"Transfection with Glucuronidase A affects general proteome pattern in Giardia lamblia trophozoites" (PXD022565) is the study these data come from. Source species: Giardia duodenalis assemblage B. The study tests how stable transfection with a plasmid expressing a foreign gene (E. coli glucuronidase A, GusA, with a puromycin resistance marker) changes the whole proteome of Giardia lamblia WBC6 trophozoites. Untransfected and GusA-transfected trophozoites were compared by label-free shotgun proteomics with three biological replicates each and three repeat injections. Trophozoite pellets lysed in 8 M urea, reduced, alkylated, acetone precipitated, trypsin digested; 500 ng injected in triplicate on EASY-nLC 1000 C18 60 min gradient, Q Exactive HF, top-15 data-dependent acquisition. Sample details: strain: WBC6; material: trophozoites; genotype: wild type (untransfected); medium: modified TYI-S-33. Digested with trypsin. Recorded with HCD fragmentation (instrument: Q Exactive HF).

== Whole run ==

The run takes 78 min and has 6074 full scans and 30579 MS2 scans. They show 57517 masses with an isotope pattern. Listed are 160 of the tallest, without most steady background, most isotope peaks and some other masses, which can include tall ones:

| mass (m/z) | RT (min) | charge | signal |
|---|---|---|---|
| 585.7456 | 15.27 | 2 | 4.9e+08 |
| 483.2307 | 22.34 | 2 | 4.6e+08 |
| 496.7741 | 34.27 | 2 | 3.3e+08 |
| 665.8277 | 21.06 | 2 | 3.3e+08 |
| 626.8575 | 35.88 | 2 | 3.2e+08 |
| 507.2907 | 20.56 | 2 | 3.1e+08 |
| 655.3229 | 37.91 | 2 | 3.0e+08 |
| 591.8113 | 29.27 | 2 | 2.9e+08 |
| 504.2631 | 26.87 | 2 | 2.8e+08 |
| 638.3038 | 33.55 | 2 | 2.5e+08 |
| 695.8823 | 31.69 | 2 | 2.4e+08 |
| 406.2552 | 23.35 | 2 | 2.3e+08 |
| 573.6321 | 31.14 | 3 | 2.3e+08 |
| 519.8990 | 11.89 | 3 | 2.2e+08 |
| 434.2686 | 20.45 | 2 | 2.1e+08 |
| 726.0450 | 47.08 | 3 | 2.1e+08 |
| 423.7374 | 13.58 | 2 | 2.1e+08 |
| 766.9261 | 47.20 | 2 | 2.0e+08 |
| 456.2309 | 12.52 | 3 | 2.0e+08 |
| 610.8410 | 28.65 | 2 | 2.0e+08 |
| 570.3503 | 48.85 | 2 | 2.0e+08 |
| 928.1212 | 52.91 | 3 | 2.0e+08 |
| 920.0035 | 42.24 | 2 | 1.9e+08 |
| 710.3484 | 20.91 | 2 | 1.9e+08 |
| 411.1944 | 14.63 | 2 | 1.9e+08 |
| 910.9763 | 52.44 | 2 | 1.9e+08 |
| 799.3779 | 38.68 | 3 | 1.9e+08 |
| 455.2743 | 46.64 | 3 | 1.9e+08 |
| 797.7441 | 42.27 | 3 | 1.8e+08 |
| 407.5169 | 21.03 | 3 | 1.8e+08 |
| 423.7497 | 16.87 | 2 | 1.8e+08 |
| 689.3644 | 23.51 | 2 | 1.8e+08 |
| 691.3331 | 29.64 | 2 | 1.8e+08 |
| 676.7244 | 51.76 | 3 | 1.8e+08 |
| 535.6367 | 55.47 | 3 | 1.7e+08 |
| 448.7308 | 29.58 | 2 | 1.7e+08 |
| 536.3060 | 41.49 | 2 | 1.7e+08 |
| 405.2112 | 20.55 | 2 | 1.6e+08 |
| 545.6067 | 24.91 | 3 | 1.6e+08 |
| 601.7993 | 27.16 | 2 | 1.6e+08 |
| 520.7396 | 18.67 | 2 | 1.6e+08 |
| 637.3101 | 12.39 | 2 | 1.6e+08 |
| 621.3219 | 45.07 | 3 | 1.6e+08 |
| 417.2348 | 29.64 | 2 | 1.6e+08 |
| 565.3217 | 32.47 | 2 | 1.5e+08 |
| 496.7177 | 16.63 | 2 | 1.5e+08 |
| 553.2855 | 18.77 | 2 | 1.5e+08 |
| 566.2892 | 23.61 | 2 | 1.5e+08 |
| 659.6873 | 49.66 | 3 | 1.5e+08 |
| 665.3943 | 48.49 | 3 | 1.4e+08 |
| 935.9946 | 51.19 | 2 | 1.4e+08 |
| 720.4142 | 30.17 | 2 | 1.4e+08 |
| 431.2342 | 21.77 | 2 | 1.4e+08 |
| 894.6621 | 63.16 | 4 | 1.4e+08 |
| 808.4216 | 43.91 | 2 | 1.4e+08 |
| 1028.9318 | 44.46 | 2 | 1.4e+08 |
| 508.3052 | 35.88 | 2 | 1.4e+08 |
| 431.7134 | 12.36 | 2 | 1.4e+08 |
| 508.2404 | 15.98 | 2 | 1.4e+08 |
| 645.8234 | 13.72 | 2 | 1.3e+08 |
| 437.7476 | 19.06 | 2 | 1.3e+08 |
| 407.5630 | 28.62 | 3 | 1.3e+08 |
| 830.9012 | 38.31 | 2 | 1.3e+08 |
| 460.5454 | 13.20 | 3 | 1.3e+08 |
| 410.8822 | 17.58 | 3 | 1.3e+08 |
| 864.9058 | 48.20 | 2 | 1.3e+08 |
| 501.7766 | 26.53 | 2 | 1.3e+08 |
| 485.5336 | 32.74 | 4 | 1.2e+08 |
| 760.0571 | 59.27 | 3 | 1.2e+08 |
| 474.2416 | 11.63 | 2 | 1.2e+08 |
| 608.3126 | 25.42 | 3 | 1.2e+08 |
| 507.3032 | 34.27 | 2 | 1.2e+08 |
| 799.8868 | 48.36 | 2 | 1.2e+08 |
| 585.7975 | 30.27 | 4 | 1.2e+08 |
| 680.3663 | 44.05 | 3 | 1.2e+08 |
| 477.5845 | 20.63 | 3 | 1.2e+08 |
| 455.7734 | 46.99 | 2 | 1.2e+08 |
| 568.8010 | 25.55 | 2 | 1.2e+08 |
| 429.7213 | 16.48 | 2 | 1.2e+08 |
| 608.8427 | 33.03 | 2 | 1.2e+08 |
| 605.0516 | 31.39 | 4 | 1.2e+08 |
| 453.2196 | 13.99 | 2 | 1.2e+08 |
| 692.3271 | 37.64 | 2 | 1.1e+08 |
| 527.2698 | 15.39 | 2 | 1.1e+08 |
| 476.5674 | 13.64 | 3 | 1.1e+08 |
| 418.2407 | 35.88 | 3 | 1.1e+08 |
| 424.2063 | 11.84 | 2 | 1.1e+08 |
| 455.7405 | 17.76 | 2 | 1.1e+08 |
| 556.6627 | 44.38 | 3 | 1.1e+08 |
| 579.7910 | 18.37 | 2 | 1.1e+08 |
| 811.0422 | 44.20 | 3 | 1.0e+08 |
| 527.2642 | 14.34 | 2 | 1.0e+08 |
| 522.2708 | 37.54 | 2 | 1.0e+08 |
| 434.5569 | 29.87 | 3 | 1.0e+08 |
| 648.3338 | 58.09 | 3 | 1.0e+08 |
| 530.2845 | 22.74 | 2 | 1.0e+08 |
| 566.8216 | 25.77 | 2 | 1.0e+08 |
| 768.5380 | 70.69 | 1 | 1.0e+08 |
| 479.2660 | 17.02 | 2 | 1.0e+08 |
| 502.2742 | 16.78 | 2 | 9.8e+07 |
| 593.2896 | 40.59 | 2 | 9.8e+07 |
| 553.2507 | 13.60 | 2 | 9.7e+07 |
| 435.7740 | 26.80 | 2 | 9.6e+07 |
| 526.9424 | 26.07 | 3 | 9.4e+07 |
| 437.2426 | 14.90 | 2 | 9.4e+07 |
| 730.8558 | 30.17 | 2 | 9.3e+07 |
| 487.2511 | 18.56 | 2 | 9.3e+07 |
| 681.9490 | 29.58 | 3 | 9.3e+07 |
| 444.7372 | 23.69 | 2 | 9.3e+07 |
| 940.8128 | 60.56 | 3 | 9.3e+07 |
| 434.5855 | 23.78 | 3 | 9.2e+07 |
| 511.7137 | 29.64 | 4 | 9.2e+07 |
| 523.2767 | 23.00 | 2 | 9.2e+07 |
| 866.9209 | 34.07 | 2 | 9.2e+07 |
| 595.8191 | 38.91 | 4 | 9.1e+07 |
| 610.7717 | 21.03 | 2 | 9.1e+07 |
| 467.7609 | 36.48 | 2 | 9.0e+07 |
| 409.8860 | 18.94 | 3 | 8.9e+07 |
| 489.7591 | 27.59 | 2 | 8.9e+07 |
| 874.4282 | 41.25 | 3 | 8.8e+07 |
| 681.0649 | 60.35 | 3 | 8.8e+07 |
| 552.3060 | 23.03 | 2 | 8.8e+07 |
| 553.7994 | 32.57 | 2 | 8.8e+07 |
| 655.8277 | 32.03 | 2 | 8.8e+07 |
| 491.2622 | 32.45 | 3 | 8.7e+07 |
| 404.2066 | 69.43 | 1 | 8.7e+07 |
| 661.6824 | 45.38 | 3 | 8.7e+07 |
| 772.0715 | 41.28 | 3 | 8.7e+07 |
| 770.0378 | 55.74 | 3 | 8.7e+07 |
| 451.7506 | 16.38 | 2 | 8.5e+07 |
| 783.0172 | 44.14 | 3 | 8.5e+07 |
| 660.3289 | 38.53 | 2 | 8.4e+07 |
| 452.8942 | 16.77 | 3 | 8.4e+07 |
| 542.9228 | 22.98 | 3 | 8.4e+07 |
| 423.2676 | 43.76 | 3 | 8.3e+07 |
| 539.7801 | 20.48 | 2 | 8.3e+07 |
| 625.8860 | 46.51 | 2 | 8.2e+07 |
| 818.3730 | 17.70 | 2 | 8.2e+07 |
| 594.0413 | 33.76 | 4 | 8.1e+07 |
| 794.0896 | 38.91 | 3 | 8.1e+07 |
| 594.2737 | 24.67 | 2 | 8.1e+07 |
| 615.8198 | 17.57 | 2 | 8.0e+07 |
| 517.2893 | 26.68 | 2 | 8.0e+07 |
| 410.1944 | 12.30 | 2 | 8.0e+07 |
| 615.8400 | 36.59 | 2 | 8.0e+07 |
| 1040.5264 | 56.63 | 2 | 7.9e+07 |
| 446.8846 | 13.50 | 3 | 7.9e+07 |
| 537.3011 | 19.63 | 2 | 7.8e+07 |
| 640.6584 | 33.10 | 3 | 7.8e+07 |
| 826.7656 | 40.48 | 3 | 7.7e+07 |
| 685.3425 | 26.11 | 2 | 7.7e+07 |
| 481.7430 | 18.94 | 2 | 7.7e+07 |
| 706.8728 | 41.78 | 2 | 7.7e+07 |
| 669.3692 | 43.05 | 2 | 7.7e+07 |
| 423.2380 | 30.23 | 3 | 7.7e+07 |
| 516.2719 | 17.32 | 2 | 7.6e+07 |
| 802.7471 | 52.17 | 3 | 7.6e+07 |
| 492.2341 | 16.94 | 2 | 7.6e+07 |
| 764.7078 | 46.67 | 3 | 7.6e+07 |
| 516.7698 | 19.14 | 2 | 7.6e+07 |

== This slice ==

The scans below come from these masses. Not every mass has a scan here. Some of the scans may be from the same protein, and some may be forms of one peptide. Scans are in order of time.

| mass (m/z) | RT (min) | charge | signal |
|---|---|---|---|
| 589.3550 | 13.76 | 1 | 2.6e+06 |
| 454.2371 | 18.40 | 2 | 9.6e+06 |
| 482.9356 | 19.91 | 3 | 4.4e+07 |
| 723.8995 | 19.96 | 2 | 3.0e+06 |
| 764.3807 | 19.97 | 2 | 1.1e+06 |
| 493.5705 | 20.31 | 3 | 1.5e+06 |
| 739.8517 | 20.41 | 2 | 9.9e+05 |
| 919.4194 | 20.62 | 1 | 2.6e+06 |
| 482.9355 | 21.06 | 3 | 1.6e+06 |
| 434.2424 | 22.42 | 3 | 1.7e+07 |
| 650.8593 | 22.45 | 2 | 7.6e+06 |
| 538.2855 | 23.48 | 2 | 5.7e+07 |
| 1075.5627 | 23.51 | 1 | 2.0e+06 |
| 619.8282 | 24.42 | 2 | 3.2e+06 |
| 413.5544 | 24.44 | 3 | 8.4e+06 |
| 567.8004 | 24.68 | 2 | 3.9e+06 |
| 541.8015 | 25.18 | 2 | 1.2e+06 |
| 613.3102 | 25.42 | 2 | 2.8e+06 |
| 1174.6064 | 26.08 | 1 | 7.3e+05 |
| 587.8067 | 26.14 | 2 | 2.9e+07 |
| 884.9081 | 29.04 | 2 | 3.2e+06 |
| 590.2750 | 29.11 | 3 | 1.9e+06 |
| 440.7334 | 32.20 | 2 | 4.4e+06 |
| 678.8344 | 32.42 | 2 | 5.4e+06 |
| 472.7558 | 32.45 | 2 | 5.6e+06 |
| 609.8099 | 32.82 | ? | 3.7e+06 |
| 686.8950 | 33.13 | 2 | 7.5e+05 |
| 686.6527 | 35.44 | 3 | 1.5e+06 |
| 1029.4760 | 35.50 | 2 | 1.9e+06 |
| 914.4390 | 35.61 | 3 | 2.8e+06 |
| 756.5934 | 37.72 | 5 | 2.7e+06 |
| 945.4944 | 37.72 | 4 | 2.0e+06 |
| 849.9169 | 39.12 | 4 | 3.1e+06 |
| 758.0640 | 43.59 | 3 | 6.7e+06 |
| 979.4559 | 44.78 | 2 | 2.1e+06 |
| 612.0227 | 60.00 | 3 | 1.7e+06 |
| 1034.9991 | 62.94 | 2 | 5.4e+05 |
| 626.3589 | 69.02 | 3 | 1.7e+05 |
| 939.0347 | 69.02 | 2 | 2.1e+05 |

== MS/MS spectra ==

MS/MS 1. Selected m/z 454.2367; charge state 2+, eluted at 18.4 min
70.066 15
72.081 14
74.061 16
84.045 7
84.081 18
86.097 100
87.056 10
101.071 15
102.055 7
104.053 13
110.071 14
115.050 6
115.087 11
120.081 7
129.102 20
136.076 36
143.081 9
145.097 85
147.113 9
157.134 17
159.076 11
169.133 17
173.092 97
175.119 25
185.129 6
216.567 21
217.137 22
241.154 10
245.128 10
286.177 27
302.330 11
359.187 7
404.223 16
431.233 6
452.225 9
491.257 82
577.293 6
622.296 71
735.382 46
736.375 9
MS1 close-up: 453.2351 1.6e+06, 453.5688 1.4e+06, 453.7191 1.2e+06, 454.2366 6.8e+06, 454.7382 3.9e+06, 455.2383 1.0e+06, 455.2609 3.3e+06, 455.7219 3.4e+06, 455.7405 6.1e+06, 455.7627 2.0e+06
Interpreted peaks: y1 = 175.119, y4 = 404.223, y5 = 491.257, y6 = 622.296, y7 = 735.382, b2 = 173.092, b3 = 286.177, y7-H2O²⁺ = 359.187, a1 = 74.061, a2 = 145.097, AA-CO internal = 115.087, AA internal = 143.081, AL-CO internal = 157.134, SA internal = 159.076, AL internal = 185.129, L/I immonium = 86.097, M immonium = 104.053
Rank 1: TALMSAASR
P(correct): 99%
Protein: non-specific serine/threonine protein kinase (QR46_3555, A0A132NQZ6)

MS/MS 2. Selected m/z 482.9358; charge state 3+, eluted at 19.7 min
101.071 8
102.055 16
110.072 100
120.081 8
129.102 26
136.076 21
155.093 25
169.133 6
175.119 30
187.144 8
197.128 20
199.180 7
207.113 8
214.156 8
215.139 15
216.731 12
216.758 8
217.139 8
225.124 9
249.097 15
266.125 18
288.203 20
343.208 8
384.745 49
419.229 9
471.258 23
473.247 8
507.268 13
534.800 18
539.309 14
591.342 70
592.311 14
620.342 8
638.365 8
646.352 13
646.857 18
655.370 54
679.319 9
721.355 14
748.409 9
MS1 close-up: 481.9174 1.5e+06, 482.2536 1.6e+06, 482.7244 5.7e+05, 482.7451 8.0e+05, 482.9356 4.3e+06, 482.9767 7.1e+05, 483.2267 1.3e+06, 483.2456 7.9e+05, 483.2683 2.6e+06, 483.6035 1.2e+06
Interpreted peaks: y1 = 175.119, y3 = 343.208, y7²⁺ = 384.745, y10²⁺ = 534.800, y11²⁺ = 591.342, y12²⁺ = 655.370, b2 = 266.125, b6 = 679.319, y5-NH3 = 539.309, y12-NH3²⁺ = 646.857, b2-NH3 = 249.097, Q immonium = 101.071, H immonium = 110.072
Rank 1: HQLNADIVGRPAR
P(correct): 99%

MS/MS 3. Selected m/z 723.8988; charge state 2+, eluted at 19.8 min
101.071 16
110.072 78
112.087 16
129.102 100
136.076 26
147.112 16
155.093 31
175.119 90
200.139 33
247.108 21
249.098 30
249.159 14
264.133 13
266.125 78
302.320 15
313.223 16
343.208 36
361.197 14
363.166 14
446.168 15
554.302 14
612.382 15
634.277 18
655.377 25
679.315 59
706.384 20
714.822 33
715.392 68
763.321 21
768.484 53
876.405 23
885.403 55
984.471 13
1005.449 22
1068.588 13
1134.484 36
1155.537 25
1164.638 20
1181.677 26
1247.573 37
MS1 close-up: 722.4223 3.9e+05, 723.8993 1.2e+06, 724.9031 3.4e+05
Same neutral mass as scan 2, in a different charge state and at about the same time. Recurring here: scan 2's b2, b6, y1 and y3.
Interpreted peaks: y1 = 175.119, y3 = 343.208, y7 = 768.484, y10 = 1068.588, y11 = 1181.677, b2 = 266.125, b6 = 679.315, b2-NH3 = 249.098, b3-H2O = 361.197, prec-NH3²⁺ = 715.392, Q immonium = 101.071, H immonium = 110.072, R-NH3 immonium = 112.087
Rank 1: HQLNADIVGRPAR
P(correct): 99%

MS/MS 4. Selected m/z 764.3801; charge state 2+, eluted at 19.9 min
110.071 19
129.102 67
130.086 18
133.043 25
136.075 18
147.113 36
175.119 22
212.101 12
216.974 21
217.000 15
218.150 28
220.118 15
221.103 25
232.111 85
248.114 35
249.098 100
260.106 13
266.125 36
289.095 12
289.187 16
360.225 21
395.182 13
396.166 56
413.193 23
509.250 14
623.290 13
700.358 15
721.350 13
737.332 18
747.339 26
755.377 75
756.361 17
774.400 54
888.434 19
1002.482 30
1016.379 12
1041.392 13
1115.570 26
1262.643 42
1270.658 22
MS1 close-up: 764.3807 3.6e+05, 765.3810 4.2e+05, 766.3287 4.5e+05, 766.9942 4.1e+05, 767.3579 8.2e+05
Interpreted peaks: y1 = 147.113, y2 = 218.150, y3 = 289.187, y4 = 360.225, y8 = 774.400, y9 = 888.434, y10 = 1002.482, y11 = 1115.570, y12 = 1262.643, y13²⁺ = 700.358, b2 = 266.125, b3 = 413.193, y1-H2O = 129.102, y1-NH3 = 130.086, b2-H2O = 248.114, b2-NH3 = 249.098, b3-H2O = 395.182, b3-NH3 = 396.166, b4-NH3 = 509.250, b5-NH3 = 623.290, b6-NH3 = 737.332, prec-H2O²⁺ = 755.377, NP internal = 212.101, H immonium = 110.071
Rank 1: QHFLNNPSTEAAAK
P(correct): 99%

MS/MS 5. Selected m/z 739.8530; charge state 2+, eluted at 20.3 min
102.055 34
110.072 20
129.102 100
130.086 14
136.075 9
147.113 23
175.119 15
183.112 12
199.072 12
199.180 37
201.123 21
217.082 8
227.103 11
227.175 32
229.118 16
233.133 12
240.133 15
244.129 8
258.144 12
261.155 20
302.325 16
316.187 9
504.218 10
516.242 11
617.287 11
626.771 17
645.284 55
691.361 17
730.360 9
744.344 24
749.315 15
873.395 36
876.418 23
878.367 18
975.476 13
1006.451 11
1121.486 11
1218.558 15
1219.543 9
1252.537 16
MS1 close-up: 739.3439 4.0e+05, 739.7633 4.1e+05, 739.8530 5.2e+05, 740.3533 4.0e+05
Interpreted peaks: y1 = 147.113, y2 = 261.155, y7 = 749.315, y8 = 878.367, y9 = 1006.451, y10 = 1121.486, y11 = 1252.537, y11²⁺ = 626.771, b2 = 227.175, b9 = 975.476, b11 = 1218.558, y1-H2O = 129.102, y1-NH3 = 130.086, y2-NH3 = 244.129, a2 = 199.180, E immonium = 102.055
Rank 1: LLMDKEGGMQDNK
P(correct): 99%
Protein: non-specific serine/threonine protein kinase (QR46_3555, A0A132NQZ6)

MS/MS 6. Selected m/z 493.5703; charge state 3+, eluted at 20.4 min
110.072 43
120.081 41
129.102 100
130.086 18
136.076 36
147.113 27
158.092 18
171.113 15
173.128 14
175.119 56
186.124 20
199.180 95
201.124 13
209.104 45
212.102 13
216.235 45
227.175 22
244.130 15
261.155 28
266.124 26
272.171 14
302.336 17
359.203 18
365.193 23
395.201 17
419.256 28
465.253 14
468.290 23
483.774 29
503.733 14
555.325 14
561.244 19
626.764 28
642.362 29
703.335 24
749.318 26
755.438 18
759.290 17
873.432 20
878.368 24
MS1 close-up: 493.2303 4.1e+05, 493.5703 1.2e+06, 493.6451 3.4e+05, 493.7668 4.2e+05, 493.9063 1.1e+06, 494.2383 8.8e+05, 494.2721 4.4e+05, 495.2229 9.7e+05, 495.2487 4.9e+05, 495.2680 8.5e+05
Same neutral mass as scan 5, in a different charge state and at about the same time. Recurring here: scan 5's b2, y1, y2, y7, y8 and y11²⁺.
Interpreted peaks: y1 = 147.113, y2 = 261.155, y7 = 749.318, y8 = 878.368, y9²⁺ = 503.733, y10²⁺ = 561.244, y11²⁺ = 626.764, b2 = 227.175, y1-H2O = 129.102, y1-NH3 = 130.086, y2-NH3 = 244.130, a2 = 199.180
Rank 1: LLMDKEGGMQDNK
P(correct): 99%
Protein: non-specific serine/threonine protein kinase (QR46_3555, A0A132NQZ6)

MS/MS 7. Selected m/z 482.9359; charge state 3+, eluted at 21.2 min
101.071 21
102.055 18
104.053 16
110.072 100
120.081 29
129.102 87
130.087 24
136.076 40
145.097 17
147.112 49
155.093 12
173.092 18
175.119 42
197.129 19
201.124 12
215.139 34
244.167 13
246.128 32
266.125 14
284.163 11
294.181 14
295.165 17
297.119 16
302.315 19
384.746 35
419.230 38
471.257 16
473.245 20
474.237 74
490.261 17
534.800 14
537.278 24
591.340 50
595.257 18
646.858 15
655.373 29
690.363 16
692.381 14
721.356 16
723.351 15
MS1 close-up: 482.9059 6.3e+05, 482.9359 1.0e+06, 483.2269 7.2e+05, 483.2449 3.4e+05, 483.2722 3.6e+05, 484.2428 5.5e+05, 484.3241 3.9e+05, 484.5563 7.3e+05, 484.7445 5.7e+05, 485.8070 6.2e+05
The same precursor as scan 2. The peaks in common include scan 2's b2, y1, y7²⁺, y10²⁺, y11²⁺ and y12²⁺.
Interpreted peaks: y1 = 175.119, y7²⁺ = 384.746, y10²⁺ = 534.800, y11²⁺ = 591.340, y12²⁺ = 655.373, b2 = 266.125, y12-NH3²⁺ = 646.858, Q immonium = 101.071, H immonium = 110.072
Rank 1: HQLNADIVGRPAR
P(correct): 90%

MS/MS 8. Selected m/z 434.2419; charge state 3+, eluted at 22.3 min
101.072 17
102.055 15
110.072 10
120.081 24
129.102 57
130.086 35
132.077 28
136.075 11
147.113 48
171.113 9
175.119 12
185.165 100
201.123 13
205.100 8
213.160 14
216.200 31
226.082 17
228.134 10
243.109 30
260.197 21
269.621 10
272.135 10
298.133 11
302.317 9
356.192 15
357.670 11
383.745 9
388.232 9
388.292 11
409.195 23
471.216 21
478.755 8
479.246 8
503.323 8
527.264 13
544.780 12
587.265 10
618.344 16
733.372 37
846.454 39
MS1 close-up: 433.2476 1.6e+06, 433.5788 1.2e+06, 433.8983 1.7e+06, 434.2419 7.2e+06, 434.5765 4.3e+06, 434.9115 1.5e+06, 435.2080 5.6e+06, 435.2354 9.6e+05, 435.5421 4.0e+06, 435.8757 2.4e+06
Interpreted peaks: y1 = 147.113, y2 = 260.197, y3 = 388.292, y4 = 503.323, y5 = 618.344, y6 = 733.372, y7 = 846.454, y9²⁺ = 544.780, b2 = 213.160, y1-H2O = 129.102, y1-NH3 = 130.086, y8-H2O²⁺ = 478.755, y8-NH3²⁺ = 479.246, a2 = 185.165, IN internal = 228.134, NQ internal = 243.109, INQ internal = 356.192, NQLD internal = 471.216, Q immonium = 101.072
Rank 1: VINQLDDDKLK
P(correct): 99%

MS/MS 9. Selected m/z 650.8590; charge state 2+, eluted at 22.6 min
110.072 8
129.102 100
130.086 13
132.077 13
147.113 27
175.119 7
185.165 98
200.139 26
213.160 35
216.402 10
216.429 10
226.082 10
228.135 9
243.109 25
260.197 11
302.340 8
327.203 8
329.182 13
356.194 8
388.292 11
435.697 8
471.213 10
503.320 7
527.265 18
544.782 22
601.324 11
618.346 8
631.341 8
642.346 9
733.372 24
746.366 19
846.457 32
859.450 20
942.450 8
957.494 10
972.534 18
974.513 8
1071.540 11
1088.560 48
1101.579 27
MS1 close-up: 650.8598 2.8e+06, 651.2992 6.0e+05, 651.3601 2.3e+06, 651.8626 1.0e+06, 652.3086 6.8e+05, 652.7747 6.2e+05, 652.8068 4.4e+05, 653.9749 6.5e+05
Same neutral mass as scan 8, at another charge and at about the same time. Shared peaks include that scan's y1, y2, y3, y4, y5, y6, y7 and y9²⁺.
Interpreted peaks: y1 = 147.113, y2 = 260.197, y3 = 388.292, y4 = 503.320, y5 = 618.346, y6 = 733.372, y7 = 846.457, y8 = 974.513, y9 = 1088.560, y9²⁺ = 544.782, y10²⁺ = 601.324, b2 = 213.160, b3 = 327.203, y1-H2O = 129.102, y1-NH3 = 130.086, y8-NH3 = 957.494, y9-NH3 = 1071.540, a2 = 185.165, prec-NH3²⁺ = 642.346, IN-CO internal = 200.139, IN internal = 228.135, NQ internal = 243.109, INQ internal = 356.194
Rank 1: VINQLDDDKLK
P(correct): 99%

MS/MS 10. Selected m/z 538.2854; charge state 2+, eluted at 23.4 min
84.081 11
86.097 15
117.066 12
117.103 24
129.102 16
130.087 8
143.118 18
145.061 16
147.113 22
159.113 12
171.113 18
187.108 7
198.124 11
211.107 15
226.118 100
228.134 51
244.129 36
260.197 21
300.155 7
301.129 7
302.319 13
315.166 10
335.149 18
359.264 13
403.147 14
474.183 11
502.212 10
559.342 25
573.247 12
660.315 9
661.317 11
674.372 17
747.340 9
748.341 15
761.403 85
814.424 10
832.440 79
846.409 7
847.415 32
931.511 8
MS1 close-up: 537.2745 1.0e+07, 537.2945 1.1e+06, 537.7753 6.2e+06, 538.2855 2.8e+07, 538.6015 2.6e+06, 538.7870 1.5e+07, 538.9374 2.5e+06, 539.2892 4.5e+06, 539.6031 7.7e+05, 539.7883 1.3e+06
Interpreted peaks: y1 = 147.113, y2 = 260.197, y3 = 359.264, y5 = 559.342, y6 = 674.372, y7 = 761.403, y8 = 832.440, y9 = 931.511, b2 = 145.061, b3 = 244.129, b4 = 315.166, y1-H2O = 129.102, y1-NH3 = 130.087, y8-H2O = 814.424, b3-H2O = 226.118, a2 = 117.066, VA-CO internal = 143.118, SV-CO internal = 159.113, VA internal = 171.113, SV internal = 187.108, AEV internal = 300.155, SDAE internal = 403.147, K-NH3 immonium = 84.081, L/I immonium = 86.097
Rank 1: GSVASDAEVLK
P(correct): 99%

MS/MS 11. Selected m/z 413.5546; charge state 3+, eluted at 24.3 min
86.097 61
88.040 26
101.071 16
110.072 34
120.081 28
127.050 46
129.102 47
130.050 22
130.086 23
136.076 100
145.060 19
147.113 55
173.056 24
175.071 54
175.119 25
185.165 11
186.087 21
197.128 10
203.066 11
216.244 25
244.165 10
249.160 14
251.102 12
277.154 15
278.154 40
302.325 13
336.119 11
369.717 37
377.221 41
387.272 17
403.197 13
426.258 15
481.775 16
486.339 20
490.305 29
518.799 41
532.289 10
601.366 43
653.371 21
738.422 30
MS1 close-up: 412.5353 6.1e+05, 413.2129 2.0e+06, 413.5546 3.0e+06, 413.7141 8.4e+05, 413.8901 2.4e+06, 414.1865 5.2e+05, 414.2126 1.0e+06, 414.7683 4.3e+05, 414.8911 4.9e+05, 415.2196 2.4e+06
Interpreted peaks: y1 = 175.119, y3 = 387.272, y4 = 486.339, y5 = 601.366, y6 = 738.422, y6²⁺ = 369.717, y7²⁺ = 426.258, y9²⁺ = 518.799, b2 = 203.066, y8-NH3²⁺ = 481.775, a1 = 88.040, a2 = 175.071, L/I immonium = 86.097, Q immonium = 101.071, H immonium = 110.072
Rank 1: DSGQLHDVIVR
P(correct): 99%
Protein: non-specific serine/threonine protein kinase (QR46_3555, A0A132NQZ6)

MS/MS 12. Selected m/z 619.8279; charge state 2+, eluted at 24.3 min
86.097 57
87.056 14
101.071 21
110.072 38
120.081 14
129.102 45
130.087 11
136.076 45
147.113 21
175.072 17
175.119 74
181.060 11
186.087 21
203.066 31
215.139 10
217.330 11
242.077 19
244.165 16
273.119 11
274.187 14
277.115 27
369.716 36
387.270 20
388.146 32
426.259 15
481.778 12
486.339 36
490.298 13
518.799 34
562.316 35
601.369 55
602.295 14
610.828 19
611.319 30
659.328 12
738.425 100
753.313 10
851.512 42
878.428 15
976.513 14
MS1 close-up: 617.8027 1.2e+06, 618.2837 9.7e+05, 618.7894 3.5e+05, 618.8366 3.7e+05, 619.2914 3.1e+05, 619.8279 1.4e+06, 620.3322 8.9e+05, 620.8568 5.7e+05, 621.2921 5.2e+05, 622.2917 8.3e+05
The same neutral mass as scan 11, in a different charge state and at about the same time. The peaks in common include that scan's y1, y3, y4, y5, y6, y6²⁺, y7²⁺ and y9²⁺.
Interpreted peaks: y1 = 175.119, y2 = 274.187, y3 = 387.270, y4 = 486.339, y5 = 601.369, y6 = 738.425, y6²⁺ = 369.716, y7 = 851.512, y7²⁺ = 426.259, y9²⁺ = 518.799, y10²⁺ = 562.316, b2 = 203.066, b4 = 388.146, b7 = 753.313, y8-NH3²⁺ = 481.778, b3-H2O = 242.077, a2 = 175.072, prec-H2O²⁺ = 610.828, prec-NH3²⁺ = 611.319, GQ internal = 186.087, SGQ internal = 273.119, L/I immonium = 86.097, Q immonium = 101.071, H immonium = 110.072
Rank 1: DSGQLHDVIVR
P(correct): 99%
Protein: non-specific serine/threonine protein kinase (QR46_3555, A0A132NQZ6)

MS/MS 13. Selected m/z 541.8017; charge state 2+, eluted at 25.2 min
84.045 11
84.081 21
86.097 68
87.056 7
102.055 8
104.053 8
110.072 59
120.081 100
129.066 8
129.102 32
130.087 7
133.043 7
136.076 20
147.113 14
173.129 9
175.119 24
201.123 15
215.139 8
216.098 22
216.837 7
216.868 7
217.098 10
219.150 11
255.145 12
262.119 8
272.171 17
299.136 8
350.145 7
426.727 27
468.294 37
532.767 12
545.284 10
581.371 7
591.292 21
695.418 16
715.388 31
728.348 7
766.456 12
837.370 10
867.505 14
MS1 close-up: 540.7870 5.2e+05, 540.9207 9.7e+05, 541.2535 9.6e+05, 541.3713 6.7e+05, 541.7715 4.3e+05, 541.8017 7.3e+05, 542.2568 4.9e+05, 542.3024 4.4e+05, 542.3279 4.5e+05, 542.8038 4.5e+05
Interpreted peaks: y1 = 175.119, y2 = 272.171, y4 = 468.294, y5 = 581.371, y6 = 695.418, y7 = 766.456, y8 = 867.505, b2 = 216.098, y2-NH3 = 255.145, b3-H2O = 299.136, L/I immonium = 86.097, N immonium = 87.056
Rank 1: TNTANLPVPR
P(correct): 99%

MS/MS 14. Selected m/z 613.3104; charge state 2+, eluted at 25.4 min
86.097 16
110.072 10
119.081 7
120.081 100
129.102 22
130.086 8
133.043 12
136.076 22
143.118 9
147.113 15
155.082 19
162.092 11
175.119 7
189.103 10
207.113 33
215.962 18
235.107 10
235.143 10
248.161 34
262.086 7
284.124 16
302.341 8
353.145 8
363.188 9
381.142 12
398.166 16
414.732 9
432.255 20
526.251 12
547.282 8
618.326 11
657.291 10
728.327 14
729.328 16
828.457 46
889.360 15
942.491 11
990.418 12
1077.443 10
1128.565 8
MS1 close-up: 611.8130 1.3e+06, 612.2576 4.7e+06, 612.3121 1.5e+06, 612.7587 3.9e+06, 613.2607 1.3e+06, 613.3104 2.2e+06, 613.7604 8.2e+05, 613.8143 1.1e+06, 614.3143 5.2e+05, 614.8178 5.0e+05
Interpreted peaks: y1 = 175.119, y4 = 432.255, y5 = 547.282, y6 = 618.326, y8 = 828.457, y8²⁺ = 414.732, y9 = 942.491, y11 = 1128.565, b2 = 155.082, b3 = 284.124, b4 = 398.166, b4-NH3 = 381.142, L/I immonium = 86.097
Rank 1: PGENPLADGVTR
P(correct): 99%
Protein: non-specific serine/threonine protein kinase (QR46_3555, A0A132NQZ6)

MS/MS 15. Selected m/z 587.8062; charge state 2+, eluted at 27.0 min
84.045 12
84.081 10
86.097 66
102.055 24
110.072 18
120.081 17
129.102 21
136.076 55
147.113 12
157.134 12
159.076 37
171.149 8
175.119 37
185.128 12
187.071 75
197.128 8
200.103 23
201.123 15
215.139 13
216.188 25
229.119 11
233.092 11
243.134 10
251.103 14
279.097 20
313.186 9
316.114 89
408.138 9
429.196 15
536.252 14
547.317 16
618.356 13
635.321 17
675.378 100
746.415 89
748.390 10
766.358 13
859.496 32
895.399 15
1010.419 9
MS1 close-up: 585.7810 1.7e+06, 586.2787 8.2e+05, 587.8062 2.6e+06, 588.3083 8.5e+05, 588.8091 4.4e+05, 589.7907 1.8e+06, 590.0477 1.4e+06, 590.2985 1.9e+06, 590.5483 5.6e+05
Interpreted peaks: y1 = 175.119, y5 = 547.317, y6 = 618.356, y7 = 675.378, y8 = 746.415, y9 = 859.496, b2 = 187.071, b3 = 316.114, b4 = 429.196, a2 = 159.076, LA-CO internal = 157.134, LA internal = 185.128, AGA internal = 200.103, EL-CO internal = 215.139, EL internal = 243.134, LAGA internal = 313.186, E-H2O immonium = 84.045, L/I immonium = 86.097, E immonium = 102.055
Rank 1: DAELAGATTGLR
P(correct): 99%

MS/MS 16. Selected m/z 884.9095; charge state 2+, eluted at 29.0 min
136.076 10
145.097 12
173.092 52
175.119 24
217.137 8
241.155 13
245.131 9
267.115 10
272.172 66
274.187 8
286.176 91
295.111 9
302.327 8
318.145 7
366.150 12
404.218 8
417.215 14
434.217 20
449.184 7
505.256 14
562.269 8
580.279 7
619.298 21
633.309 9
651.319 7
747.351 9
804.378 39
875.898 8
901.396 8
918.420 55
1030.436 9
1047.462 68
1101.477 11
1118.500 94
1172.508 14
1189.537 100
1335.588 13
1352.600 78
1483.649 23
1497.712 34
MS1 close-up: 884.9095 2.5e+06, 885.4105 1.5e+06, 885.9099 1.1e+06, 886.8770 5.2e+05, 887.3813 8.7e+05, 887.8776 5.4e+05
Interpreted peaks: y1 = 175.119, y2 = 274.187, y3 = 434.217, y4 = 505.256, y5 = 619.298, y6 = 747.351, y7 = 804.378, y8 = 918.420, y9 = 1047.462, y10 = 1118.500, y11 = 1189.537, y12 = 1352.600, y13 = 1483.649, b2 = 173.092, b3 = 286.176, b4 = 417.215, b5 = 580.279, b6 = 651.319, b13 = 1335.588, y8-NH3 = 901.396, y9-NH3 = 1030.436, y10-NH3 = 1101.477, y11-NH3 = 1172.508, b5-H2O = 562.269, b6-H2O = 633.309, a2 = 145.097, prec-H2O²⁺ = 875.898, LM-CO internal = 217.137, LM internal = 245.131, MY-CO internal = 267.115, MY internal = 295.111, MYA internal = 366.150, Y immonium = 136.076
Rank 1: TALMYAAENGQNAC[+57.0215]VR
P(correct): 99%
Protein: non-specific serine/threonine protein kinase (QR46_3555, A0A132NQZ6)

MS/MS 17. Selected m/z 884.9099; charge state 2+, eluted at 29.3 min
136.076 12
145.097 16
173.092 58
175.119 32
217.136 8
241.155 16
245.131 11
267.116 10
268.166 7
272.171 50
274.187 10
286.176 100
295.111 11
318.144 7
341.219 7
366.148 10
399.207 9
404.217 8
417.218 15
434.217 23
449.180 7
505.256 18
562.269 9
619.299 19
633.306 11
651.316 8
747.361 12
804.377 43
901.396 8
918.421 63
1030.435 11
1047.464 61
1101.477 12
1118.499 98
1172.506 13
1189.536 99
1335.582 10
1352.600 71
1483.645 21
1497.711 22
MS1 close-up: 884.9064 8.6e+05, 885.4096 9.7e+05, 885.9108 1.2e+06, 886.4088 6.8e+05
Same precursor as scan 16 and at about the same time. Shared peaks include that scan's y6, y7, y8, y9, y10, y11, y12 and y13.
Interpreted peaks: y1 = 175.119, y2 = 274.187, y3 = 434.217, y4 = 505.256, y5 = 619.299, y6 = 747.361, y7 = 804.377, y8 = 918.421, y9 = 1047.464, y10 = 1118.499, y11 = 1189.536, y12 = 1352.600, y13 = 1483.645, b2 = 173.092, b3 = 286.176, b4 = 417.218, b6 = 651.316, y8-NH3 = 901.396, y9-NH3 = 1030.435, y10-NH3 = 1101.477, y11-NH3 = 1172.506, b3-H2O = 268.166, b4-H2O = 399.207, b5-H2O = 562.269, b6-H2O = 633.306, a2 = 145.097, LM-CO internal = 217.136, LM internal = 245.131, MY-CO internal = 267.116, MY internal = 295.111, MYA internal = 366.148, Y immonium = 136.076
Rank 1: TALMYAAENGQNAC[+57.0215]VR
P(correct): 99%
Protein: non-specific serine/threonine protein kinase (QR46_3555, A0A132NQZ6)

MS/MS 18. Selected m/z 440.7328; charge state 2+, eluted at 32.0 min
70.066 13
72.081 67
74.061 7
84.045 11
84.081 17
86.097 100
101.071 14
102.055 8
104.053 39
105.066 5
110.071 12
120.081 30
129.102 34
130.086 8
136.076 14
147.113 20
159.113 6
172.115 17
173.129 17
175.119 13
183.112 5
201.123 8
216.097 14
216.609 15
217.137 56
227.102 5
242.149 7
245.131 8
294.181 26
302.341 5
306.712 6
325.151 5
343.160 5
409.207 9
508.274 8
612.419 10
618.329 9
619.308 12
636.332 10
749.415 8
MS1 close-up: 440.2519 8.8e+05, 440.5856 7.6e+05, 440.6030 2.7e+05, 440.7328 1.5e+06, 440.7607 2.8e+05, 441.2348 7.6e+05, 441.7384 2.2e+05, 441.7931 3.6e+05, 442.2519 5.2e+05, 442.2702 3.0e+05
Interpreted peaks: y1 = 147.113, y2 = 294.181, y3 = 409.207, y4 = 508.274, y5 = 636.332, y6 = 749.415, b2 = 245.131, y1-H2O = 129.102, y1-NH3 = 130.086, y5-H2O = 618.329, y5-NH3 = 619.308, a2 = 217.137, LQ internal = 242.149, QVD internal = 343.160, V immonium = 72.081, Q-NH3 immonium = 84.045, K-NH3 immonium = 84.081, L/I immonium = 86.097, Q immonium = 101.071, M immonium = 104.053, F immonium = 120.081
Rank 1: MLQVDFK
P(correct): 99%
Protein: non-specific serine/threonine protein kinase (QR46_3555, A0A132NQZ6)

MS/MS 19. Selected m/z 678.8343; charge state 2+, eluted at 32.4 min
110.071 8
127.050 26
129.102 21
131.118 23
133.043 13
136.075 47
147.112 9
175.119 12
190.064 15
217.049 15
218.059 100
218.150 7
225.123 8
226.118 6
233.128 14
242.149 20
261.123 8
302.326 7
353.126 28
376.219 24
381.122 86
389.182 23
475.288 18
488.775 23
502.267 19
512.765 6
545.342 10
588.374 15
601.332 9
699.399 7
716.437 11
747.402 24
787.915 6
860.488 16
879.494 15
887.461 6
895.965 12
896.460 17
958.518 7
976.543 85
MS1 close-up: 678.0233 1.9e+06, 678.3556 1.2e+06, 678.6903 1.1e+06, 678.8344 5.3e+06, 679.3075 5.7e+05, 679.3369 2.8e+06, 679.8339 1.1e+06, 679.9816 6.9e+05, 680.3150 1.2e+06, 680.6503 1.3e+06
Interpreted peaks: y1 = 147.112, y2 = 218.150, y4 = 376.219, y5 = 475.288, y6 = 588.374, y7 = 716.437, y8 = 879.494, y9 = 976.543, y9²⁺ = 488.775, b2 = 218.059, b3 = 381.122, y1-H2O = 129.102, y7-NH3 = 699.399, a1 = 133.043, a2 = 190.064, a3 = 353.126, YP-CO internal = 233.128, QL internal = 242.149, YP internal = 261.123, PYQ internal = 389.182, PYQL internal = 502.267, PYQLV internal = 601.332, Y immonium = 136.075
Rank 1: C[+57.0215]GYPYQLVGTAK
P(correct): 99%

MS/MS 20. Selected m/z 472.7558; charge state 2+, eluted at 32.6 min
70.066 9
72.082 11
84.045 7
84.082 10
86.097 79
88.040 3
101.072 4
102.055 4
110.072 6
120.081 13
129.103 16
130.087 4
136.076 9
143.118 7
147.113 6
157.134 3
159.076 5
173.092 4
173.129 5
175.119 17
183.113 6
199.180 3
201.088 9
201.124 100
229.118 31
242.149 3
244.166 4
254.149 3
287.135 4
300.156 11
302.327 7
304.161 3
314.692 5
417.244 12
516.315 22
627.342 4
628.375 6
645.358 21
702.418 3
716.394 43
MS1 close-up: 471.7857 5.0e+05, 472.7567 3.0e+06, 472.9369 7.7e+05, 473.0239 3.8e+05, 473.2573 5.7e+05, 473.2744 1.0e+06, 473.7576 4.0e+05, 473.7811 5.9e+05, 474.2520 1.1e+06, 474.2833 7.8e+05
Interpreted peaks: y1 = 175.119, y2 = 304.161, y3 = 417.244, y4 = 516.315, y5 = 645.358, y6 = 716.394, b2 = 229.118, b3 = 300.156, y2-NH3 = 287.135, y5-H2O = 627.342, a1 = 88.040, a2 = 201.124, AE-CO internal = 173.092, AE internal = 201.088, V immonium = 72.082, E-H2O immonium = 84.045, L/I immonium = 86.097, E immonium = 102.055
Rank 1: DLAEVIER
P(correct): 99%
Protein: non-specific serine/threonine protein kinase (QR46_3555, A0A132NQZ6)

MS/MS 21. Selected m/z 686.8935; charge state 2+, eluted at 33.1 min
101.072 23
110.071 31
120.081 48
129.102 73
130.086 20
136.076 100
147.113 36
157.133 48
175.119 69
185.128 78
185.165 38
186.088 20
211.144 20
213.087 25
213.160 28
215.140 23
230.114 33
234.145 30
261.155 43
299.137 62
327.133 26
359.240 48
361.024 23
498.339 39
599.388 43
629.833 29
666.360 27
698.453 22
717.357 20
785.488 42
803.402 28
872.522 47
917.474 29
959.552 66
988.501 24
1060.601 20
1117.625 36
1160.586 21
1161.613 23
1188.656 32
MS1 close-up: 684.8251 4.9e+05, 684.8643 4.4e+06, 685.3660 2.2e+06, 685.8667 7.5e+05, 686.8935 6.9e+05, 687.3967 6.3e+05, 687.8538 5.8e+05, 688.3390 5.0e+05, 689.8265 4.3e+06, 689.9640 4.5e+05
Interpreted peaks: y1 = 175.119, y4 = 498.339, y5 = 599.388, y6 = 698.453, y7 = 785.488, y8 = 872.522, y9 = 959.552, y10 = 1060.601, y11 = 1117.625, y12 = 1188.656, b2 = 185.128, a2 = 157.133, AGT internal = 230.114
Rank 1: IAAGTSSSVTPLLR
P(correct): 99%

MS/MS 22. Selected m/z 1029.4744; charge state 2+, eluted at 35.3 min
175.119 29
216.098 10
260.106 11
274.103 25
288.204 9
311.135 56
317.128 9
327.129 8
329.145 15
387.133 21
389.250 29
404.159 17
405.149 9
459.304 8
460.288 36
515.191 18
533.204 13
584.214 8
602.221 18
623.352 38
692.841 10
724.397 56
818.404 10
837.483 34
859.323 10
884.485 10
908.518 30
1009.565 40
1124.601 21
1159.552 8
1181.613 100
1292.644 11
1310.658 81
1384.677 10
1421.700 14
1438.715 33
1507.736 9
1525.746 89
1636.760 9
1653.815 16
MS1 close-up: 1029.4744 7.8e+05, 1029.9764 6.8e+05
Interpreted peaks: y1 = 175.119, y2 = 288.204, y3 = 389.250, y4 = 460.288, y5 = 623.352, y6 = 724.397, y7 = 837.483, y8 = 908.518, y9 = 1009.565, y10 = 1124.601, y11 = 1181.613, y12 = 1310.658, y13 = 1438.715, y14 = 1525.746, y15 = 1653.815, b3 = 274.103, b4 = 405.149, b5 = 533.204, y12-H2O = 1292.644, y13-NH3 = 1421.700, y14-H2O = 1507.736, y15-H2O²⁺ = 818.404, b4-H2O = 387.133, b5-H2O = 515.191, b6-H2O = 602.221, b8-H2O = 859.323, QS internal = 216.098, MQ internal = 260.106, GMQ internal = 317.128, SGMQ internal = 404.159
Rank 1: ESGMQSQEGDTALTYATIR
P(correct): 99%
Protein: non-specific serine/threonine protein kinase (QR46_3555, A0A132NQZ6)

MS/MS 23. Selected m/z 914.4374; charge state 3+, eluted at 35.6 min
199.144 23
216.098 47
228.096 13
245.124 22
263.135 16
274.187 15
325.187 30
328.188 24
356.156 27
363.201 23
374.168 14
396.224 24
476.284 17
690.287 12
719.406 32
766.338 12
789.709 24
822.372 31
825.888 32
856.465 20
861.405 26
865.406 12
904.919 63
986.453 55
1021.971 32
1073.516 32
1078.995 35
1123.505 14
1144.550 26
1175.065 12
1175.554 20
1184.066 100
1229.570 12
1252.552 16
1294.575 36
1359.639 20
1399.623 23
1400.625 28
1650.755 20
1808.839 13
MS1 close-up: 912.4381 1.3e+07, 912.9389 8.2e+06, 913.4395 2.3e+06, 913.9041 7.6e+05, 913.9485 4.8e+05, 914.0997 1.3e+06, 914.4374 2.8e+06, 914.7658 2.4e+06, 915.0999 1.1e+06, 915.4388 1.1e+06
Interpreted peaks: y3 = 363.201, y4 = 476.284, y7 = 719.406, y8 = 856.465, y10 = 1073.516, y11 = 1144.550, y13 = 1359.639, y16 = 1650.755, y16²⁺ = 825.888, y17²⁺ = 861.405, y18 = 1808.839, y18²⁺ = 904.919, y19²⁺ = 986.453, y20²⁺ = 1021.971, y21²⁺ = 1078.995, y23²⁺ = 1184.066, b4 = 374.168, y23-H2O²⁺ = 1175.065, y23-NH3²⁺ = 1175.554, b3-H2O = 228.096, b4-H2O = 356.156, SQ internal = 216.098, PLN internal = 325.187, PLNA internal = 396.224
Rank 1: SASQPLNAYSAGSFSQAGC[+57.0215]HGSVLSTR isolated at M+1
P(correct): 90%

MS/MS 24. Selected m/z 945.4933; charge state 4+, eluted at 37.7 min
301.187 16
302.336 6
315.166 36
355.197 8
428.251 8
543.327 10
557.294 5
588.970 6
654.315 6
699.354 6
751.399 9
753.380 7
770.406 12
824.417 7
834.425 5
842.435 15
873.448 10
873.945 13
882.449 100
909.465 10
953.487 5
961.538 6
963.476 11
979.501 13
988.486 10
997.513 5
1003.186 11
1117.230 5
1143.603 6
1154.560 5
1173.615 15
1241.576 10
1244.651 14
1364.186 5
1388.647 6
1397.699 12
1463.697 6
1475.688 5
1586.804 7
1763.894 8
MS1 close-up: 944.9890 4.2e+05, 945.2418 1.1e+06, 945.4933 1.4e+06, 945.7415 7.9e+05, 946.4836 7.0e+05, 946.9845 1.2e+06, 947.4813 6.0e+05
Interpreted peaks: y3 = 301.187, y5 = 543.327, y8 = 842.435, y13 = 1397.699, y13²⁺ = 699.354, y17 = 1763.894, y17²⁺ = 882.449, y19²⁺ = 988.486, y26³⁺ = 909.465, y28³⁺ = 979.501, y29³⁺ = 1003.186, y32³⁺ = 1117.230, b3 = 315.166, b4 = 428.251, b5 = 557.294, b7 = 770.406, y17-H2O²⁺ = 873.448, y17-NH3²⁺ = 873.945, b6-NH3 = 654.315, b7-NH3 = 753.380, b8-NH3 = 824.417, PEK internal = 355.197
Rank 1: TNVIENVAPLPEKGPELPDPPATPSENKPSDNKPGK isolated at M+2
P(correct): 90%

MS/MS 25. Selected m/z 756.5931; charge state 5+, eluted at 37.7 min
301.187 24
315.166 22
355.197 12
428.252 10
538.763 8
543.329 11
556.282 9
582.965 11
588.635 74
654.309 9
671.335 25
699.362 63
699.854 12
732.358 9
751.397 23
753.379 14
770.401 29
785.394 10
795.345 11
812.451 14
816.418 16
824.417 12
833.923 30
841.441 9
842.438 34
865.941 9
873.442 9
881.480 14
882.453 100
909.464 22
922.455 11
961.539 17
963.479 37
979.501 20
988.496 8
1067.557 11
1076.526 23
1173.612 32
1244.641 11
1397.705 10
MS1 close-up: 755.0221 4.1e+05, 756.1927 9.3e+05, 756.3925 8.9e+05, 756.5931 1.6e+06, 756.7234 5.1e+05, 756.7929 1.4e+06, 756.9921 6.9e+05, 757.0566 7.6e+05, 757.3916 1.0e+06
Interpreted peaks: y3 = 301.187, y5 = 543.329, y8 = 842.438, y13 = 1397.705, y13²⁺ = 699.362, y15²⁺ = 785.394, y16²⁺ = 833.923, y16³⁺ = 556.282, y17²⁺ = 882.453, y17³⁺ = 588.635, y19²⁺ = 988.496, y26³⁺ = 909.464, y28³⁺ = 979.501, b3 = 315.166, b4 = 428.252, b6 = 671.335, b7 = 770.401, b8 = 841.441, y10-NH3 = 1067.557, y17-H2O²⁺ = 873.442, b6-NH3 = 654.309, b7-NH3 = 753.379, b8-NH3 = 824.417, PEK internal = 355.197
Rank 1: TNVIENVAPLPEKGPELPDPPATPSENKPSDNKPGK isolated at M+2
P(correct): 90%

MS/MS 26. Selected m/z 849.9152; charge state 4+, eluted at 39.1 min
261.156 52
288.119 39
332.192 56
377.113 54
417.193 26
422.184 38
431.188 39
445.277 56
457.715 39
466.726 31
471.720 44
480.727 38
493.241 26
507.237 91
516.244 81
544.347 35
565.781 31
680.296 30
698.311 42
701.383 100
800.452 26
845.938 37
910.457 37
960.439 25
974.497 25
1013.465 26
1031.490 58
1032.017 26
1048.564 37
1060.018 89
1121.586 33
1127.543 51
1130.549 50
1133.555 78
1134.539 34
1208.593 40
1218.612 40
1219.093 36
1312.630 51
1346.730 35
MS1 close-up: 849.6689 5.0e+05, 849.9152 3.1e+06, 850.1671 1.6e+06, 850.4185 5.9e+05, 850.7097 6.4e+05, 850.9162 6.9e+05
Interpreted peaks: y2 = 261.156, y3 = 332.192, y4 = 445.277, y5 = 544.347, y10 = 1121.586, y12 = 1346.730, y15²⁺ = 845.938, y16²⁺ = 910.457, y19²⁺ = 1060.018, y20²⁺ = 1133.555, y22²⁺ = 1218.612, b6 = 698.311, b7²⁺ = 431.188, b8 = 960.439, b8²⁺ = 480.727, b9 = 1031.490, b9²⁺ = 516.244, b10 = 1130.549, b10²⁺ = 565.781, b6-H2O = 680.296, b7-H2O²⁺ = 422.184, b8-H2O²⁺ = 471.720, b9-H2O = 1013.465, b9-H2O²⁺ = 507.237
Rank 1: ETDKSHYVAVFGNQETENPKFDDSIVLANK isolated at M+1
P(correct): 99%

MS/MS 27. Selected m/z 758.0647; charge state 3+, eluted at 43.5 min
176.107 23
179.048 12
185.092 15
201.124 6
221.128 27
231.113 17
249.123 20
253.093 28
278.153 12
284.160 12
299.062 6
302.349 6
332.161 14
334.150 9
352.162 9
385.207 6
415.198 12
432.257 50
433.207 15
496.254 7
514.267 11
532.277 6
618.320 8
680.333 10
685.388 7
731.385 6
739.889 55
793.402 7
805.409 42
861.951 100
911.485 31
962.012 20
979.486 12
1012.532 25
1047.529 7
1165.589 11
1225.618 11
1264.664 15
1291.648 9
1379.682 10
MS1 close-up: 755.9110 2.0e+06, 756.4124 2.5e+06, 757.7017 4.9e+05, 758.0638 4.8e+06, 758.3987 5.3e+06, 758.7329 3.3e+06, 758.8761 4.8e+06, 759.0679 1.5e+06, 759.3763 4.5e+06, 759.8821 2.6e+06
Interpreted peaks: y4 = 432.257, y6 = 618.320, y12 = 1225.618, y14²⁺ = 739.889, y15²⁺ = 805.409, y16²⁺ = 861.951, y17²⁺ = 911.485, y18²⁺ = 962.012, y19²⁺ = 1012.532, b2 = 249.123, b2-H2O = 231.113, b3-H2O = 332.161, b4-H2O = 433.207, b5-H2O = 532.277, a2 = 221.128, TV internal = 201.124
Rank 1: FTTTVLMPRPGENPLADGVTR
P(correct): 90%
Protein: non-specific serine/threonine protein kinase (QR46_3555, A0A132NQZ6)
Likely interfering peptide: HDVSVWLSSIDMK, 2+, precursor 758.88. Ions: b2 = 253.093, y2 = 278.153, b3 = 352.162, y6 = 680.333, y8 = 979.486, y10 = 1165.589, y11 = 1264.664, y12 = 1379.682

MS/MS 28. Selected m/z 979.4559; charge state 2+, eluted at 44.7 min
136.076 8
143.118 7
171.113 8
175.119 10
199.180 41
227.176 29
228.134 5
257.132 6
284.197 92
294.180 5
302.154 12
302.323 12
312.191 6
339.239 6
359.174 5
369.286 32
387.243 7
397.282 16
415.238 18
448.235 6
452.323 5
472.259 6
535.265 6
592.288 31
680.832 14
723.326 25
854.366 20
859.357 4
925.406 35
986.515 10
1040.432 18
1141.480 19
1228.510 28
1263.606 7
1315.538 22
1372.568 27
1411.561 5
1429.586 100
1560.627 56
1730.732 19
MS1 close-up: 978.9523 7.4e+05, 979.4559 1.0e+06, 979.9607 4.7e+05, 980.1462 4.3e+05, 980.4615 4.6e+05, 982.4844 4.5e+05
Interpreted peaks: y1 = 175.119, y3 = 448.235, y4 = 535.265, y5 = 592.288, y6 = 723.326, y7 = 854.366, y8 = 925.406, y9 = 1040.432, y10 = 1141.480, y11 = 1228.510, y12 = 1315.538, y13 = 1372.568, y14 = 1429.586, y15 = 1560.627, y17 = 1730.732, b2 = 227.176, b3 = 284.197, b4 = 397.282, a2 = 199.180, a4 = 369.286, IG-CO internal = 143.118, IG internal = 171.113, GLM internal = 302.154, GLMG internal = 359.174, IGLM internal = 415.238
Rank 1: IIGLMGGSSTDAMMGSC[+57.0215]LR isolated at M+1
P(correct): 99%

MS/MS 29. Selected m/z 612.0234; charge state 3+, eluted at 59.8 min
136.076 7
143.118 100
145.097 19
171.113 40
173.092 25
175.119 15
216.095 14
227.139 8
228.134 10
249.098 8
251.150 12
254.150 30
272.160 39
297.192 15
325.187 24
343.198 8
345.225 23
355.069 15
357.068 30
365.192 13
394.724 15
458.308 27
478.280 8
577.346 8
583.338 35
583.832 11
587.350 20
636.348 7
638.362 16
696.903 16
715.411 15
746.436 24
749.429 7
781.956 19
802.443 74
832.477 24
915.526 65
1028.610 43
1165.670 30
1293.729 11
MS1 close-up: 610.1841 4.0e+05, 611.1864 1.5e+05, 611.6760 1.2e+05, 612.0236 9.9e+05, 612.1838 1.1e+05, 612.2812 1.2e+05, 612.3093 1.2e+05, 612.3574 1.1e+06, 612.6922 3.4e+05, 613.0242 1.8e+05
Interpreted peaks: y1 = 175.119, y3 = 345.225, y4 = 458.308, y5 = 587.350, y6 = 715.411, y7 = 802.443, y8 = 915.526, y9 = 1028.610, y10 = 1165.670, y10²⁺ = 583.338, y11 = 1293.729, y12²⁺ = 696.903, y13²⁺ = 746.436, y14²⁺ = 781.956, y15²⁺ = 832.477, b2 = 171.113, b3 = 272.160, b4 = 343.198, y11-H2O²⁺ = 638.362, b3-H2O = 254.150, b4-H2O = 325.187, b8-H2O²⁺ = 394.724, a2 = 143.118, TA-CO internal = 145.097, TA internal = 173.092, VQ internal = 228.134, HL internal = 251.150, VQH internal = 365.192, VQHL internal = 478.280
Rank 1: GLTAVVQHLLSQEIGLR
P(correct): 99%
Protein: non-specific serine/threonine protein kinase (QR46_3555, A0A132NQZ6)

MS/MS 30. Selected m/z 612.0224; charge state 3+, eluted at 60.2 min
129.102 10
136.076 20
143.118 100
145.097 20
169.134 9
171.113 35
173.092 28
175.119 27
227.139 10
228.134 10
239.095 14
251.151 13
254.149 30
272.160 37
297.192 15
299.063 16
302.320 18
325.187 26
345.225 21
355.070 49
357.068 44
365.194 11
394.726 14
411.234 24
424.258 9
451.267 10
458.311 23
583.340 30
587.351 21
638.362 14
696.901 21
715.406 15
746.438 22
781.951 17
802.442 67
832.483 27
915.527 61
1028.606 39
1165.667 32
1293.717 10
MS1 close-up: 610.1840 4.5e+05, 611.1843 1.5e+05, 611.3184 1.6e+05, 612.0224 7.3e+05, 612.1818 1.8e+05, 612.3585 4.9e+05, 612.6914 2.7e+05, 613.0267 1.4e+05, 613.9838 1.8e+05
The same precursor as scan 29 and at about the same time. Recurring here: that scan's y9, y10, y10²⁺, y11, y12²⁺, y13²⁺, y14²⁺ and y15²⁺.
Interpreted peaks: y1 = 175.119, y3 = 345.225, y4 = 458.311, y5 = 587.351, y6 = 715.406, y7 = 802.442, y8 = 915.527, y9 = 1028.606, y10 = 1165.667, y10²⁺ = 583.340, y11 = 1293.717, y12²⁺ = 696.901, y13²⁺ = 746.438, y14²⁺ = 781.951, y15²⁺ = 832.483, b2 = 171.113, b3 = 272.160, y11-H2O²⁺ = 638.362, b3-H2O = 254.149, b4-H2O = 325.187, b5-H2O = 424.258, b8-H2O²⁺ = 394.726, b9-H2O²⁺ = 451.267, a2 = 143.118, TA-CO internal = 145.097, TA internal = 173.092, VQ internal = 228.134, HL internal = 251.151, VQH internal = 365.194
Rank 1: GLTAVVQHLLSQEIGLR
P(correct): 99%
Protein: non-specific serine/threonine protein kinase (QR46_3555, A0A132NQZ6)

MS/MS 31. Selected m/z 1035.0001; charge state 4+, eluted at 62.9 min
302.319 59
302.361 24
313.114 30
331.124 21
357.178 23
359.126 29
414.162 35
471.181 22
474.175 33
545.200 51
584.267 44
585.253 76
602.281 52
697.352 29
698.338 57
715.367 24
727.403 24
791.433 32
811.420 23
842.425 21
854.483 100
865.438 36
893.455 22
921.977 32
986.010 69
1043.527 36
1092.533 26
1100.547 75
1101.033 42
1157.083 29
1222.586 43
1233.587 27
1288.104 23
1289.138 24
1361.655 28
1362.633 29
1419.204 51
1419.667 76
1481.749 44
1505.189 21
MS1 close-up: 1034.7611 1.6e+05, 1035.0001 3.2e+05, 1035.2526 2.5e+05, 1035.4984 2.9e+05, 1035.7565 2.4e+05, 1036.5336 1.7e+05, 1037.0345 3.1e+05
Interpreted peaks: y8 = 854.483, y16²⁺ = 865.438, y17²⁺ = 921.977, y19²⁺ = 986.010, y20²⁺ = 1043.527, y21²⁺ = 1100.547, y22²⁺ = 1157.083, y23²⁺ = 1222.586, y24²⁺ = 1288.104, y25²⁺ = 1361.655, y26²⁺ = 1419.204, b3 = 331.124, b6 = 602.281, b7 = 715.367, b3-H2O = 313.114, b4-H2O = 414.162, b5-H2O = 471.181, b6-H2O = 584.267, b6-NH3 = 585.253, b7-H2O = 697.352, b7-NH3 = 698.338, b8-NH3 = 811.420, DIQ internal = 357.178
Rank 1: DNTTGLILDDAGIDFMMLNDGALGDIQHSTHPALNVGQR isolated at M+1
P(correct): 90%

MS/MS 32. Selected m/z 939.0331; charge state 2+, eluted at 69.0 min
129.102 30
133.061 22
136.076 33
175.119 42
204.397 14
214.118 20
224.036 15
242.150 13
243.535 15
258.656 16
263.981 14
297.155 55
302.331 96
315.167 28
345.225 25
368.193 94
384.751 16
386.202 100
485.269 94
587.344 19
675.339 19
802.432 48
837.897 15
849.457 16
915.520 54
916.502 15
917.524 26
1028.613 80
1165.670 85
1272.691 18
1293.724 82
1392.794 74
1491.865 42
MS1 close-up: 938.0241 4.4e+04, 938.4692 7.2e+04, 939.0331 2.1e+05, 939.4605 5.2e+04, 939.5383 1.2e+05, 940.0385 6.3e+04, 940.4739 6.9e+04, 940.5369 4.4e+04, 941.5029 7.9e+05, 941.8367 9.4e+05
Relative to scan 29, this peptide measures about 43.00 Da heavier. The peaks in common include scan 29's y1, y3, y5, y7, y8, y9, y10 and y11. Shifted by that mass: scan 29's b2 to 214.118, b3 to 315.167, b4 to 386.202.
Interpreted peaks: y1 = 175.119, y3 = 345.225, y5 = 587.344, y7 = 802.432, y8 = 915.520, y9 = 1028.613, y10 = 1165.670, y11 = 1293.724, y12 = 1392.794, y13 = 1491.865, b2 = 214.118, b3 = 315.167, b4 = 386.202, b5 = 485.269, b8 = 849.457, b3-H2O = 297.155, b4-H2O = 368.193
Rank 1: [+43.0058]-GLTAVVQHLLSQEIGLR
P(correct): 85%
Protein: non-specific serine/threonine protein kinase (QR46_3555, A0A132NQZ6)

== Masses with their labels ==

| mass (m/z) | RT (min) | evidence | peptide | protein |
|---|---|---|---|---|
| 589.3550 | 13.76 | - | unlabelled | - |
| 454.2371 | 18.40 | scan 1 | TALMSAASR | non-specific serine/threonine protein kinase (A0A132NQZ6) |
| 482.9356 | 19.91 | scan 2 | HQLNADIVGRPAR | - |
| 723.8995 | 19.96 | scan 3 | HQLNADIVGRPAR | - |
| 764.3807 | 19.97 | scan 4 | QHFLNNPSTEAAAK | - |
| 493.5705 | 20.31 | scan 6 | LLMDKEGGMQDNK | non-specific serine/threonine protein kinase (A0A132NQZ6) |
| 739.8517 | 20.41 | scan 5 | LLMDKEGGMQDNK | non-specific serine/threonine protein kinase (A0A132NQZ6) |
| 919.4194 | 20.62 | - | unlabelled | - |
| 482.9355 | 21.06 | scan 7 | HQLNADIVGRPAR | - |
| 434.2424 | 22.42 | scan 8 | VINQLDDDKLK | - |
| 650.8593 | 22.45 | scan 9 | VINQLDDDKLK | - |
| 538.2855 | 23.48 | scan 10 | GSVASDAEVLK | - |
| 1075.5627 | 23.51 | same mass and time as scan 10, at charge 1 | GSVASDAEVLK | - |
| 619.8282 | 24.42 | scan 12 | DSGQLHDVIVR | non-specific serine/threonine protein kinase (A0A132NQZ6) |
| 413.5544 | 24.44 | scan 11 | DSGQLHDVIVR | non-specific serine/threonine protein kinase (A0A132NQZ6) |
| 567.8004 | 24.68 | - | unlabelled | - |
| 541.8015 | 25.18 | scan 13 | TNTANLPVPR | - |
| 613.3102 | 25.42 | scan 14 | PGENPLADGVTR | non-specific serine/threonine protein kinase (A0A132NQZ6) |
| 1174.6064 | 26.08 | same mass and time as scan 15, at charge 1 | DAELAGATTGLR | - |
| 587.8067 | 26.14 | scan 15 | DAELAGATTGLR | - |
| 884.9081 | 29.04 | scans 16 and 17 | TALMYAAENGQNAC[+57.0215]VR | non-specific serine/threonine protein kinase (A0A132NQZ6) |
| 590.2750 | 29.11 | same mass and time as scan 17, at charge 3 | TALMYAAENGQNAC[+57.0215]VR | non-specific serine/threonine protein kinase (A0A132NQZ6) |
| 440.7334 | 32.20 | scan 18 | MLQVDFK | non-specific serine/threonine protein kinase (A0A132NQZ6) |
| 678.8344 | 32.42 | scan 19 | C[+57.0215]GYPYQLVGTAK | - |
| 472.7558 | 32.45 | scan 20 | DLAEVIER | non-specific serine/threonine protein kinase (A0A132NQZ6) |
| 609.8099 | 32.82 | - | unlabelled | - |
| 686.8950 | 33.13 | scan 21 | IAAGTSSSVTPLLR | - |
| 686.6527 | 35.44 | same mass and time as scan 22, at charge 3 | ESGMQSQEGDTALTYATIR | non-specific serine/threonine protein kinase (A0A132NQZ6) |
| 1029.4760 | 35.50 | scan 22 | ESGMQSQEGDTALTYATIR | non-specific serine/threonine protein kinase (A0A132NQZ6) |
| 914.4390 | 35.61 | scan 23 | SASQPLNAYSAGSFSQAGC[+57.0215]HGSVLSTR isolated at M+1 | - |
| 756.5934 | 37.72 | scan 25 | TNVIENVAPLPEKGPELPDPPATPSENKPSDNKPGK isolated at M+2 | - |
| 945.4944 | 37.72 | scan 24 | TNVIENVAPLPEKGPELPDPPATPSENKPSDNKPGK isolated at M+2 | - |
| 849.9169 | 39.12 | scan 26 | ETDKSHYVAVFGNQETENPKFDDSIVLANK isolated at M+1 | - |
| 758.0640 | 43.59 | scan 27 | FTTTVLMPRPGENPLADGVTR | non-specific serine/threonine protein kinase (A0A132NQZ6) |
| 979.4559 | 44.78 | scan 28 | IIGLMGGSSTDAMMGSC[+57.0215]LR isolated at M+1 | - |
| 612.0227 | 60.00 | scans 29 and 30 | GLTAVVQHLLSQEIGLR | non-specific serine/threonine protein kinase (A0A132NQZ6) |
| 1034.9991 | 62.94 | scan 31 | DNTTGLILDDAGIDFMMLNDGALGDIQHSTHPALNVGQR isolated at M+1 | - |
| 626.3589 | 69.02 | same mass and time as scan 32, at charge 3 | [+43.0058]-GLTAVVQHLLSQEIGLR | non-specific serine/threonine protein kinase (A0A132NQZ6) |
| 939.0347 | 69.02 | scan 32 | [+43.0058]-GLTAVVQHLLSQEIGLR | non-specific serine/threonine protein kinase (A0A132NQZ6) |

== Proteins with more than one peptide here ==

- Scans 1, 5, 6, 11, 12, 14, 16, 17, 18, 20, 22, 27, 29, 30 and 32: 10 peptides of non-specific serine/threonine protein kinase (QR46_3555, A0A132NQZ6). These scans cover residues 248-262, 375-385, 455-475, 483-499, 505-533, 557-575 and 598-606 of its 650 residues.